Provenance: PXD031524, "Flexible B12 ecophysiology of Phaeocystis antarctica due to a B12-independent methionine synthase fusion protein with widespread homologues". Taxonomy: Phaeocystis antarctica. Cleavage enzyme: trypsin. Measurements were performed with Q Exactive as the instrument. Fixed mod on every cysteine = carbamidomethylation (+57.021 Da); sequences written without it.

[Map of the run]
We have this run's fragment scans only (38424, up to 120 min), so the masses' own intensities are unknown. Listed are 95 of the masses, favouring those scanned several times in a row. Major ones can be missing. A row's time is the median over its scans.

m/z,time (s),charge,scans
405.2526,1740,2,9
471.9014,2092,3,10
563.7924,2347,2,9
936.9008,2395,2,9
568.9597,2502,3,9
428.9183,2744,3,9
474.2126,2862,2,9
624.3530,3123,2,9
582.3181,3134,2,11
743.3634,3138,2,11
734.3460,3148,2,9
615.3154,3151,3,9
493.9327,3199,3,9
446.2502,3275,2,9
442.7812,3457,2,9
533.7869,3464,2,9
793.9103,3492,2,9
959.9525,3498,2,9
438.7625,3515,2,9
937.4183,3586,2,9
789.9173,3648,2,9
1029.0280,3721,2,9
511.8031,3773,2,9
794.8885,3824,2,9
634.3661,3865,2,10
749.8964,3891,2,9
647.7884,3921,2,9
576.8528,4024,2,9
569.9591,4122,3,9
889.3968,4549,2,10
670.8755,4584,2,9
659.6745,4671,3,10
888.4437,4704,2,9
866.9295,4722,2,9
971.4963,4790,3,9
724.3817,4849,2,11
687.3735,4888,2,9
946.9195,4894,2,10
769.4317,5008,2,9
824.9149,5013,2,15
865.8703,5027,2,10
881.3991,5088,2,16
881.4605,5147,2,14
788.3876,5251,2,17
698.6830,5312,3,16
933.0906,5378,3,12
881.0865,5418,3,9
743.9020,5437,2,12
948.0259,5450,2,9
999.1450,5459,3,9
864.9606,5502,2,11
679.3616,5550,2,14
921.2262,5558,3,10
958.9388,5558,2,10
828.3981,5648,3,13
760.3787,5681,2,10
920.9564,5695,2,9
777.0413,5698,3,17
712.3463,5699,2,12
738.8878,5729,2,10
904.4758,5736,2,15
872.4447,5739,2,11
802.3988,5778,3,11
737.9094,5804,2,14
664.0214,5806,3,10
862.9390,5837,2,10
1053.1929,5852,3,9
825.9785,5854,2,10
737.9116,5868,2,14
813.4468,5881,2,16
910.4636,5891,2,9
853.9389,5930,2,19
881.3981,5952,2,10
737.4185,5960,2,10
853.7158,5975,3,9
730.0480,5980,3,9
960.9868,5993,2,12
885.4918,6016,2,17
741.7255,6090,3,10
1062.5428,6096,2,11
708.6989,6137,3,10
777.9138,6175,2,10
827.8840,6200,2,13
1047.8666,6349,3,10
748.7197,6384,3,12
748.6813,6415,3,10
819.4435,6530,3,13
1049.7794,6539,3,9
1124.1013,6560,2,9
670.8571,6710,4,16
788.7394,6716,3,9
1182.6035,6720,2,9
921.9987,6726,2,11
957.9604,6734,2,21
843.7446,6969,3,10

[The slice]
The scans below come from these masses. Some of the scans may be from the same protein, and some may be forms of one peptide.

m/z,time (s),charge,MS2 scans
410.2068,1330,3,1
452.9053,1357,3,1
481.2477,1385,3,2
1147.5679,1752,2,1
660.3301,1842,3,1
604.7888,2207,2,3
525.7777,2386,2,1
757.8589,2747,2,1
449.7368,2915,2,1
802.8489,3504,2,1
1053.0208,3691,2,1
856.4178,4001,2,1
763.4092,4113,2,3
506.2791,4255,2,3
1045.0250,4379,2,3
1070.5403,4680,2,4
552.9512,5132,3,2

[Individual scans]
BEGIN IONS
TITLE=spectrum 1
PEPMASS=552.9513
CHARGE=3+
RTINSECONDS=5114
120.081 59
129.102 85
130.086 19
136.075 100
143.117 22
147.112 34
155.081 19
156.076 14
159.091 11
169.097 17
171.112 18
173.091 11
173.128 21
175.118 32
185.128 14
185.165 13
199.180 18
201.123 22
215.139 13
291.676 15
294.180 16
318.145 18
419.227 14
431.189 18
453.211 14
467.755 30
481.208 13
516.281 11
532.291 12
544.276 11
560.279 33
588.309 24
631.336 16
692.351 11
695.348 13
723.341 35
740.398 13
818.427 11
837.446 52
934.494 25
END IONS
Labelled peaks:
147.112	y1
294.180	y2
740.398	y6
837.446	y7
419.227	y7^2+
934.494	y8
467.755	y8^2+
560.279	b6
723.341	b7
129.102	y1-H2O
130.086	y1-NH3
695.348	a7
143.117	int(GI-CO)
155.081	int(PG)
171.112	int(GI)
318.145	int(PGY)
431.189	int(PFEG)
481.208	int(PGYY)
544.276	int(PFEGI)
120.081	immonium F
136.075	immonium Y
Peptide: GGKPGYYPPFEGIFK 0.90
Protein: Chlorophyll a-b binding protein, chloroplastic (PANT1444_LOCUS21452, A0A7S0I5U4)

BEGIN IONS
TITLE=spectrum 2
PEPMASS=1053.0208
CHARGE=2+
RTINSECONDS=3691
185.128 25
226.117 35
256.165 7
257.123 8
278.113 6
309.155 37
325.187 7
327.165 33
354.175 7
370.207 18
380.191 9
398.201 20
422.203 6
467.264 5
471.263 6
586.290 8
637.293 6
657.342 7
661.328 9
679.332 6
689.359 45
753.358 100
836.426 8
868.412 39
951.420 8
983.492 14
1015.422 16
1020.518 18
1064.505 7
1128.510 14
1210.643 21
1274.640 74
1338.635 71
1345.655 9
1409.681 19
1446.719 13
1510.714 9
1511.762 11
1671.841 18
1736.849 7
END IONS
Labelled peaks:
422.203	y3
753.358	y6
1015.422	y8
1128.510	y9
1338.635	y11
1409.681	y12
1510.714	y13
868.412	y15^2+
185.128	b2
256.165	b3
370.207	b4
467.264	b5
689.359	y6-CH4SO
951.420	y8-CH4SO
1064.505	y9-CH4SO
1274.640	y11-CH4SO
1446.719	y13-CH4SO
1671.841	y15-CH4SO
836.426	y15-CH4SO^2+
679.332	b7-NH3
226.117	int(PQ)
257.123	int(AAN)
309.155	int(PQT-H2O)
327.165	int(PQT)
354.175	int(AANP)
398.201	int(PQTA)
471.263	int(PLLM[Oxidation])
586.290	int(PLLM[Oxidation]D)
Peptide: IAANPQTAPLLM[Oxidation]DPSFM[Oxidation]QK 0.99
Protein: STI1 domain-containing protein (PANT1444_LOCUS3404, A0A7S0E4X2)

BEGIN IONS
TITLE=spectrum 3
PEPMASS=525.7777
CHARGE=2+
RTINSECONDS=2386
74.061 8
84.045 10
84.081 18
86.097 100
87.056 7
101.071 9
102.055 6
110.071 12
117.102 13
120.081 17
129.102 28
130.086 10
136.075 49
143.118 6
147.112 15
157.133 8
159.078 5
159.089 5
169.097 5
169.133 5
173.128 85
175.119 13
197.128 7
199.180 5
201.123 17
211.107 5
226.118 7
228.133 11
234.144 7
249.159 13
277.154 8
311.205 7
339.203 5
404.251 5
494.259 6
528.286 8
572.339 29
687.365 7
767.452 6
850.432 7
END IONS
Labelled peaks:
147.112	y1
234.144	y2
404.251	y4
572.339	y6
687.365	y7
850.432	y8
201.123	b2
129.102	y1-H2O
130.086	y1-NH3
173.128	a2
169.097	int(PA)
226.118	int(PAG)
249.159	int(LY-CO)
277.154	int(LY)
339.203	int(PAGI)
84.081	immonium K-NH3
86.097	immonium L/I
136.075	immonium Y
Peptide: SLYDPAGISK 0.98
Protein: Chlorophyll a-b binding protein, chloroplastic (PANT1444_LOCUS21452, A0A7S0I5U4)

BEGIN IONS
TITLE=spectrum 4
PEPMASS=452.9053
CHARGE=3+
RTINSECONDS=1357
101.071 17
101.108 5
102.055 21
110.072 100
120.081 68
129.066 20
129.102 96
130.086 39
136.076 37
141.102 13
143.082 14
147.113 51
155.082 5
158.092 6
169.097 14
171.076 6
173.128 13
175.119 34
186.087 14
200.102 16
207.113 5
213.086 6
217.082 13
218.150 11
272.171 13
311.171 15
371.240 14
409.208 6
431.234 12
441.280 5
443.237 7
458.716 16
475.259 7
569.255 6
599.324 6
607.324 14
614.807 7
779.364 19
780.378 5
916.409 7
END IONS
Labelled peaks:
147.113	y1
409.208	y3
779.364	y7
458.716	y8^2+
614.807	y12^2+
441.280	b5
129.102	y1-H2O
130.086	y1-NH3
169.097	b2-NH3
120.081	b3-H2O^2+
311.171	b4-NH3
101.108	a1
129.066	int(GA)
143.082	int(AA)
158.092	int(GQ-CO)
186.087	int(GQ)
200.102	int(GAA)
101.071	immonium Q
110.072	immonium H
Peptide: KGAALHGQGQFDK 0.90
Protein: STI1 domain-containing protein (PANT1444_LOCUS3404, A0A7S0E4X2)

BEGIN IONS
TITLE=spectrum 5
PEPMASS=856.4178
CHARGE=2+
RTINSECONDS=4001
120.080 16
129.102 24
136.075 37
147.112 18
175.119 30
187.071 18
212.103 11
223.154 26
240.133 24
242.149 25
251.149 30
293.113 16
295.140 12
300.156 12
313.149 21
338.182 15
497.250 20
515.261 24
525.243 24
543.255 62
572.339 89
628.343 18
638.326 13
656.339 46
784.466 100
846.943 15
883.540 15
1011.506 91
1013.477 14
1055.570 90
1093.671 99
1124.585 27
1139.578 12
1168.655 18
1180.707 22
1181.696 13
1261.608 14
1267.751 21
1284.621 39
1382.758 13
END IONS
Labelled peaks:
175.119	y1
338.182	y2
1011.506	y9
1124.585	y10
1284.621	y11
187.071	b2
300.156	b3
497.250	y9-H2O^2+
1013.477	b10-H2O
242.149	int(IGA)
515.261	int(LQCI)
136.075	immonium Y
Peptide: GELQCIGATTLTEYR 0.99
Protein: Clp R domain-containing protein (PANT1444_LOCUS13541, A0A7S0HT39)
Probably mixed in: GTVADSSPIVPISAQLR (2+), giving y7 784.466, y8 883.540, y10 1093.671, y11 1180.707, y13 1382.758

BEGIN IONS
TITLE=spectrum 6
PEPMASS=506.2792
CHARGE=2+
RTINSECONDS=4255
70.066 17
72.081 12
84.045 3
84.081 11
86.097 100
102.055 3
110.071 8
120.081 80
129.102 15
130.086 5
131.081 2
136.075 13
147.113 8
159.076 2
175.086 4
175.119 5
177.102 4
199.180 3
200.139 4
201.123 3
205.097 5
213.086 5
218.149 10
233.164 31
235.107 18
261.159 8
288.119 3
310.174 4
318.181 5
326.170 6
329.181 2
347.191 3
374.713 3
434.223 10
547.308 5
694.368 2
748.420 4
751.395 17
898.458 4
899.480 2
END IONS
Labelled peaks:
147.113	y1
434.223	y4
547.308	y5
694.368	y6
751.395	y7
898.458	y8
261.159	b2
318.181	b3
129.102	y1-H2O
130.086	y1-NH3
233.164	a2
177.102	int(FG-CO)
205.097	int(FG)
288.119	int(AES)
84.045	immonium E-H2O
84.081	immonium K-NH3
86.097	immonium L/I
102.055	immonium E
120.081	immonium F
Peptide: IFGFLAESK 0.99
Protein: Chlorophyll a-b binding protein, chloroplastic (PANT1444_LOCUS21452, A0A7S0I5U4)

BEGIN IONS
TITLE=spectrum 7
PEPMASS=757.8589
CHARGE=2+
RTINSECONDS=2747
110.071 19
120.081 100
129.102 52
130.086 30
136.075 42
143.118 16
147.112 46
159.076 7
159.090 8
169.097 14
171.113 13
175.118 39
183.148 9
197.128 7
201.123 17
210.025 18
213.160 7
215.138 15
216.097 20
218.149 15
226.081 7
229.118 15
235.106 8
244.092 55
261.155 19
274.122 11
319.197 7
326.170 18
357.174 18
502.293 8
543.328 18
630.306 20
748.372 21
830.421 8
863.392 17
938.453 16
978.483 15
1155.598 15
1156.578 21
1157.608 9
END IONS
Labelled peaks: no assignments
Peptide: none found

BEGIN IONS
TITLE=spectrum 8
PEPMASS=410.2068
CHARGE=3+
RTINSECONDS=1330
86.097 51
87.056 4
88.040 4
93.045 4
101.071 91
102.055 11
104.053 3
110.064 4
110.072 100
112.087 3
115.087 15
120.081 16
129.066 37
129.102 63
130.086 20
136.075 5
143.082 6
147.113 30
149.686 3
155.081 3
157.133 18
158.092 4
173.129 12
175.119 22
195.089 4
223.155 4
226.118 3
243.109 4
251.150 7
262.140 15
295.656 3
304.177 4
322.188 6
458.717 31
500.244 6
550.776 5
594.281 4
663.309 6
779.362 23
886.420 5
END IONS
Relative to scan 4, this peptide measures about 128.10 Da lighter. The peaks in common include that scan's y1, y7 and y8^2+.
Labelled peaks:
147.113	y1
262.140	y2
594.281	y5
779.362	y7
458.717	y8^2+
550.776	y10^2+
129.066	b2
129.102	y1-H2O
130.086	y1-NH3
101.071	a2
115.087	int(AA-CO)
143.082	int(AA)
195.089	int(HG)
223.155	int(LH-CO)
243.109	int(GQG)
251.150	int(LH)
322.188	int(ALH)
86.097	immonium L/I
88.040	immonium D
110.072	immonium H
120.081	immonium F
Peptide: GAALHGQGQFDK 0.99
Protein: STI1 domain-containing protein (PANT1444_LOCUS3404, A0A7S0E4X2)

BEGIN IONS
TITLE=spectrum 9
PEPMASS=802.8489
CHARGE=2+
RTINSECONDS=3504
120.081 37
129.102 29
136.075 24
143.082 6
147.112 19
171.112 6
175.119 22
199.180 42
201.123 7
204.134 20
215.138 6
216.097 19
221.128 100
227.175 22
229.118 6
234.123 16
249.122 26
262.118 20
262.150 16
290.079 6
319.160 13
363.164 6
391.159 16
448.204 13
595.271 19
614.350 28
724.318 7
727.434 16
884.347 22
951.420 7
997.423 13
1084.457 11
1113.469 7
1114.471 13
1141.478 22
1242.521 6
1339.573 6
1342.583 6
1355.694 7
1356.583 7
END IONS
Labelled peaks:
147.112	y1
204.134	y2
319.160	y3
448.204	y4
595.271	y5
724.318	y6
884.347	y7
997.423	y8
1084.457	y9
1141.478	y10
1242.521	y11
1356.583	y12
249.122	b2
363.164	b3
129.102	y1-H2O
221.128	a2
201.123	int(SI)
216.097	int(NT)
234.123	int(FN-CO)
262.118	int(FN)
290.079	int(CE)
120.081	immonium F
Peptide: TFNTGSICEFEDGK 0.99
Protein: Uncharacterized protein (PANT1444_LOCUS18924, A0A7S0I0D0)

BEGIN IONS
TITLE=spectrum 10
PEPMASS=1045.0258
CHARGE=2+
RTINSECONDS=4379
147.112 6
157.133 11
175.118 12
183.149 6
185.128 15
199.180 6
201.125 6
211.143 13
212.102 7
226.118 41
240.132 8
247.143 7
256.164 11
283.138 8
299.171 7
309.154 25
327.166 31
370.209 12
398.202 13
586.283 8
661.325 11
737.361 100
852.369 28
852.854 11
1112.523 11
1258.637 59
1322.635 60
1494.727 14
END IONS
Relative to scan 2, this peptide measures about 15.99 Da lighter. The peaks in common include scan 2's b2, b3 and b4. Shifted by that mass: that scan's y6 to 737.361, y9 to 1112.523, y11 to 1322.635, y13 to 1494.727.
Labelled peaks:
147.112	y1
737.361	y6
1112.523	y9
1322.635	y11
1494.727	y13
185.128	b2
256.164	b3
370.209	b4
1258.637	y11-CH4SO
157.133	a2
183.149	int(PL-CO)
211.143	int(PL)
212.102	int(NP)
226.118	int(PQ)
283.138	int(ANP)
309.154	int(PQT-H2O)
327.166	int(PQT)
398.202	int(PQTA)
586.283	int(PLLM[Oxidation]D)
Peptide: IAANPQTAPLLM[Oxidation]DPSFMQK 0.90
Protein: STI1 domain-containing protein (PANT1444_LOCUS3404, A0A7S0E4X2)

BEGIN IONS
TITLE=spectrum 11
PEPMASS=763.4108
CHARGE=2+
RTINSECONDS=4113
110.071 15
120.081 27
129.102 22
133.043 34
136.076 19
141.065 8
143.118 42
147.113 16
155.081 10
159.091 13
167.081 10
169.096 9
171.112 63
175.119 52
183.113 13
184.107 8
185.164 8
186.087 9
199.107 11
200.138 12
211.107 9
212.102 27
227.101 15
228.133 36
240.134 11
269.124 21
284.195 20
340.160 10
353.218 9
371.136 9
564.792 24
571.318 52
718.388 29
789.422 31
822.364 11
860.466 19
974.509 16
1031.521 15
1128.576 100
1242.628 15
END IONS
Labelled peaks:
175.119	y1
571.318	y5
718.388	y6
789.422	y7
860.466	y8
974.509	y9
1031.521	y10
1128.576	y11
564.792	y11^2+
1242.628	y12
171.112	b2
284.195	b3
143.118	a2
155.081	int(PG)
169.096	int(PA)
184.107	int(NP-CO)
186.087	int(NA)
200.138	int(LN-CO)
212.102	int(NP)
228.133	int(LN)
269.124	int(NPG)
340.160	int(PGNA)
120.081	immonium F
Peptide: AVLNPGNAAFPALDR 0.99
Protein: Clp R domain-containing protein (PANT1444_LOCUS13541, A0A7S0HT39)

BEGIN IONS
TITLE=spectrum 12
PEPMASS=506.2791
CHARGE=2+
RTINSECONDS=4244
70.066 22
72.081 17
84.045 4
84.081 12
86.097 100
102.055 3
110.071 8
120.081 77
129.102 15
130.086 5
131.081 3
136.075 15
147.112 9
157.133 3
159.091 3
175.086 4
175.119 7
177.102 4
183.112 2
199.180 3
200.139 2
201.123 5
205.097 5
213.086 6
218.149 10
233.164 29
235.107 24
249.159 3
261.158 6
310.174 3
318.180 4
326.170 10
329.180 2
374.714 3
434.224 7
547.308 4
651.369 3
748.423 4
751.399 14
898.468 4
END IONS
Same precursor as scan 6 and at about the same time. Shared peaks include that scan's b2, b3, y1, y4, y5, y7 and y8.
Labelled peaks:
147.112	y1
434.224	y4
547.308	y5
751.399	y7
898.468	y8
261.158	b2
318.180	b3
129.102	y1-H2O
130.086	y1-NH3
233.164	a2
177.102	int(FG-CO)
205.097	int(FG)
84.045	immonium E-H2O
84.081	immonium K-NH3
86.097	immonium L/I
102.055	immonium E
120.081	immonium F
Peptide: IFGFLAESK 0.90
Protein: Chlorophyll a-b binding protein, chloroplastic (PANT1444_LOCUS21452, A0A7S0I5U4)

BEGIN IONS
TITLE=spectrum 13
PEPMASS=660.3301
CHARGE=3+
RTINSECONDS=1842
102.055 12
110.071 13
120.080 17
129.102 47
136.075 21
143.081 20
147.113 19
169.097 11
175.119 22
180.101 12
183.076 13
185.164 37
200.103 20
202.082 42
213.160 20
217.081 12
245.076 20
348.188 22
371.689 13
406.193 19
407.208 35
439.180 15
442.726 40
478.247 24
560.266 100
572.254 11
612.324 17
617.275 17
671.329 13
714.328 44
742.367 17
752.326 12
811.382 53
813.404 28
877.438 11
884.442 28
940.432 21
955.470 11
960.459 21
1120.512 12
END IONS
Labelled peaks:
147.113	y1
617.275	y5
714.328	y6
811.382	y7
406.193	y7^2+
671.329	b7
742.367	b8
371.689	b8^2+
813.404	b9
407.208	b9^2+
884.442	b10
442.726	b10^2+
955.470	b11
478.247	b11^2+
129.102	y1-H2O
439.180	int(PPED)
102.055	immonium E
Peptide: KAAEAEAAAAAAAAPPPEDEK 0.90
Protein: RRM domain-containing protein (PANT1444_LOCUS19668, A0A7S0I2A3)

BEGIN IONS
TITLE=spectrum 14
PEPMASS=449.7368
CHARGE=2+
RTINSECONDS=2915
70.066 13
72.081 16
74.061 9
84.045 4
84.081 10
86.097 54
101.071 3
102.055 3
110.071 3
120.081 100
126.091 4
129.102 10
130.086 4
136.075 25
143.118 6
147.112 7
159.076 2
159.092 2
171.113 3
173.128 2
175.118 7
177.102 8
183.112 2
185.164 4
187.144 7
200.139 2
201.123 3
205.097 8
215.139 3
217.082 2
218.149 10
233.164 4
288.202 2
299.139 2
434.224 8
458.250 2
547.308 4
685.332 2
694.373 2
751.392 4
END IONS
Against scan 12, the neutral mass is about 113.08 Da lighter. Shared peaks include that scan's y1, y4, y5 and y7. Moved by the same mass: scan 12's b3 to 205.097 (b2 here).
Labelled peaks:
147.112	y1
434.224	y4
547.308	y5
694.373	y6
751.392	y7
205.097	b2
129.102	y1-H2O
130.086	y1-NH3
177.102	a2
217.082	int(ES)
84.045	immonium E-H2O
84.081	immonium K-NH3
86.097	immonium L/I
102.055	immonium E
120.081	immonium F
Peptide: FGFLAESK 0.85; or another sequence or form 0.15
Protein: Chlorophyll a-b binding protein, chloroplastic (PANT1444_LOCUS21452, A0A7S0I5U4)

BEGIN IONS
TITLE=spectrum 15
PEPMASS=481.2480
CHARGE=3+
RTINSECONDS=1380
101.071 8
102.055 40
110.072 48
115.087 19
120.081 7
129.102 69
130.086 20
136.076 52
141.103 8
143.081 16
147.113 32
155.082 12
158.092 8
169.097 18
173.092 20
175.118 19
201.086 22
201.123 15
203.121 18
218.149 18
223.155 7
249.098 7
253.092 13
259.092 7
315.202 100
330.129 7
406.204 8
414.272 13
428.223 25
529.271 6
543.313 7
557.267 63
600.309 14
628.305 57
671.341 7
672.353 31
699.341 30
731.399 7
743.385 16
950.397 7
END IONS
Labelled peaks:
147.113	y1
218.149	y2
315.202	y3
414.272	y4
543.313	y5
672.353	y6
743.385	y7
428.223	b4
557.267	b5
628.305	b6
699.341	b7
129.102	y1-H2O
130.086	y1-NH3
201.123	y2-NH3
529.271	a5
600.309	a6
671.341	a7
115.087	int(AA-CO)
141.103	int(PA-CO)
143.081	int(AA)
169.097	int(PA)
173.092	int(AE-CO)
201.086	int(AE)
259.092	int(EE)
330.129	int(AEE)
102.055	immonium E
Peptide: RAAEEAAAEEVPAK 0.99
Protein: RRM domain-containing protein (PANT1444_LOCUS19668, A0A7S0I2A3)

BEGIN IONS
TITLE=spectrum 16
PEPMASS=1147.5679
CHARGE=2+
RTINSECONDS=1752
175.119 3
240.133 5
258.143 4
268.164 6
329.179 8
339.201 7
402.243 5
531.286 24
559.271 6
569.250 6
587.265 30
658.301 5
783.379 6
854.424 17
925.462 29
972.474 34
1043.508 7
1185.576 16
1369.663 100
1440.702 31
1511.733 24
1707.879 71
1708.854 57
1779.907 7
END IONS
Labelled peaks:
175.119	y1
402.243	y3
531.286	y4
972.474	y9
1043.508	y10
1185.576	y12
1369.663	y14
1440.702	y15
1511.733	y16
1707.879	y18
258.143	b2
587.265	b5
783.379	b7
854.424	b8
925.462	b9
240.133	b2-H2O
569.250	b5-H2O
559.271	a5
268.164	int(APV)
339.201	int(APVA)
Peptide: KEEEAPVAAP[Oxidation]AAAAPTGADEQVR 0.75; or another sequence or form 0.25
Protein: RRM domain-containing protein (PANT1444_LOCUS19668, A0A7S0I2A3), if the peptide is right

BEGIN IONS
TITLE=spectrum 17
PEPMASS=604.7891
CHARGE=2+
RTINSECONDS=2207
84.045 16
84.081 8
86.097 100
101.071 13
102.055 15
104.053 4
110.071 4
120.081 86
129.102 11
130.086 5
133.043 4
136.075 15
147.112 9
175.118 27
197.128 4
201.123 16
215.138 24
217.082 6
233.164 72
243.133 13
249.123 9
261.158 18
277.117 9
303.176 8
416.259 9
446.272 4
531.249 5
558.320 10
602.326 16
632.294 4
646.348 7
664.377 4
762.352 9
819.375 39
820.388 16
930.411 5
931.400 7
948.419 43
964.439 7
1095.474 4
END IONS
Labelled peaks:
175.118	y1
303.176	y2
416.259	y3
602.326	y5
762.352	y6
819.375	y7
948.419	y8
1095.474	y9
261.158	b2
930.411	y8-H2O
233.164	a2
215.138	int(EI-CO)
243.133	int(EI)
249.123	int(FE-CO)
277.117	int(FE)
84.045	immonium E-H2O
86.097	immonium L/I
101.071	immonium Q
102.055	immonium E
120.081	immonium F
133.043	immonium C(cam)
Peptide: LFEGCGEIQR 0.99
Protein: RRM domain-containing protein (PANT1444_LOCUS19668, A0A7S0I2A3)

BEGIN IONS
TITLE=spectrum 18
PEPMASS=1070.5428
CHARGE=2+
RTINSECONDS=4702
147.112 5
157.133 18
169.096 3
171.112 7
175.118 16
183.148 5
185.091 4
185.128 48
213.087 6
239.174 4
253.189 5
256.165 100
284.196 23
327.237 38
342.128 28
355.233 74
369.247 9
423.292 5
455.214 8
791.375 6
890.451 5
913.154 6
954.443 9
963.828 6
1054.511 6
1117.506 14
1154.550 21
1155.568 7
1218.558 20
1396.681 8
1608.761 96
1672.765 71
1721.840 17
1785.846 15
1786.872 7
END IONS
Labelled peaks:
175.118	y1
791.375	y7
954.443	y8
1117.506	y9
1218.558	y10
1672.765	y14
1785.846	y15
185.128	b2
256.165	b3
355.233	b4
890.451	y8-CH4SO
1154.550	y10-CH4SO
1396.681	y12-CH4SO
1608.761	y14-CH4SO
1721.840	y15-CH4SO
157.133	a2
327.237	a4
171.112	int(AV)
185.091	int(PD-CO)
213.087	int(PD)
284.196	int(IAV)
342.128	int(PDE)
455.214	int(LPDE)
Peptide: AIAVLPDEITYYNNM[Oxidation]AAVR 0.99
Protein: STI1 domain-containing protein (PANT1444_LOCUS3404, A0A7S0E4X2)

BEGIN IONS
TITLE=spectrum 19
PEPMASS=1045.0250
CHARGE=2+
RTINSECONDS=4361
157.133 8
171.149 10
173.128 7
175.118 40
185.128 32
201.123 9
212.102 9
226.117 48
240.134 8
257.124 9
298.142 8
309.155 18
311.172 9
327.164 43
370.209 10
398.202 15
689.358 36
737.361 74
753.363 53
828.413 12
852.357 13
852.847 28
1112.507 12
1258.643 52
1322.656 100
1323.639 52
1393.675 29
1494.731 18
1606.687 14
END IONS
The same precursor as scan 10 and at about the same time. The peaks in common include that scan's b2, b4, y6, y9, y11 and y13.
Labelled peaks:
737.361	y6
1112.507	y9
1322.656	y11
1393.675	y12
1494.731	y13
185.128	b2
370.209	b4
1258.643	y11-CH4SO
157.133	a2
257.124	int(AAN)
309.155	int(PQT-H2O)
327.164	int(PQT)
398.202	int(PQTA)
Peptide: IAANPQTAPLLM[Oxidation]DPSFMQK 0.70; or IAANPQTAPLLMDPSFM[Oxidation]QK 0.20
Protein: STI1 domain-containing protein (PANT1444_LOCUS3404, A0A7S0E4X2)

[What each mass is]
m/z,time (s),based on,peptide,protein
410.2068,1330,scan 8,GAALHGQGQFDK,STI1 domain-containing protein (A0A7S0E4X2)
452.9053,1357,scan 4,KGAALHGQGQFDK,STI1 domain-containing protein (A0A7S0E4X2)
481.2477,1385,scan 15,RAAEEAAAEEVPAK,RRM domain-containing protein (A0A7S0I2A3)
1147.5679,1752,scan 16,KEEEAPVAAP[Oxidation]AAAAPTGADEQVR (uncertain),"RRM domain-containing protein (A0A7S0I2A3), if the peptide is right"
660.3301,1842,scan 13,KAAEAEAAAAAAAAPPPEDEK,RRM domain-containing protein (A0A7S0I2A3)
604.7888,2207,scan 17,LFEGCGEIQR,RRM domain-containing protein (A0A7S0I2A3)
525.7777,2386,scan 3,SLYDPAGISK,"Chlorophyll a-b binding protein, chloroplastic (A0A7S0I5U4)"
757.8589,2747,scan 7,unassigned,-
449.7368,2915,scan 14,FGFLAESK,"Chlorophyll a-b binding protein, chloroplastic (A0A7S0I5U4)"
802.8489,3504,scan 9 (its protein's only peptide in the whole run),TFNTGSICEFEDGK,Uncharacterized protein (A0A7S0I0D0) (rests on one peptide)
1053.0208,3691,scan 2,IAANPQTAPLLM[Oxidation]DPSFM[Oxidation]QK,STI1 domain-containing protein (A0A7S0E4X2)
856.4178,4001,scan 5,GELQCIGATTLTEYR,Clp R domain-containing protein (A0A7S0HT39)
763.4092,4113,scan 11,AVLNPGNAAFPALDR,Clp R domain-containing protein (A0A7S0HT39)
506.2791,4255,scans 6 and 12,IFGFLAESK,"Chlorophyll a-b binding protein, chloroplastic (A0A7S0I5U4)"
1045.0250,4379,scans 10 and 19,IAANPQTAPLLM[Oxidation]DPSFMQK,STI1 domain-containing protein (A0A7S0E4X2)
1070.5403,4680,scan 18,AIAVLPDEITYYNNM[Oxidation]AAVR,STI1 domain-containing protein (A0A7S0E4X2)
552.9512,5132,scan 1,GGKPGYYPPFEGIFK,"Chlorophyll a-b binding protein, chloroplastic (A0A7S0I5U4)"

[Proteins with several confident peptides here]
- Scans 1, 3, 6, 12 and 14: 4 peptides of Chlorophyll a-b binding protein, chloroplastic (PANT1444_LOCUS21452, A0A7S0I5U4). These scans cover residues 172-186, 197-206 and 231-239 of its 272 residues.
- Scans 2, 4, 8, 10, 18 and 19: 4 peptides of STI1 domain-containing protein (PANT1444_LOCUS3404, A0A7S0E4X2). These scans cover residues 75-87, 140-158 and 261-279 of its 383 residues.
- Scans 5 and 11: 2 peptides of Clp R domain-containing protein (PANT1444_LOCUS13541, A0A7S0HT39). These scans cover residues 119-133 and 371-385 of its 888 residues.
- Scans 13, 15 and 17: 3 peptides of RRM domain-containing protein (PANT1444_LOCUS19668, A0A7S0I2A3). These scans cover residues 53-73, 84-97 and 238-247 of its 417 residues. Scan 16 may belong here too.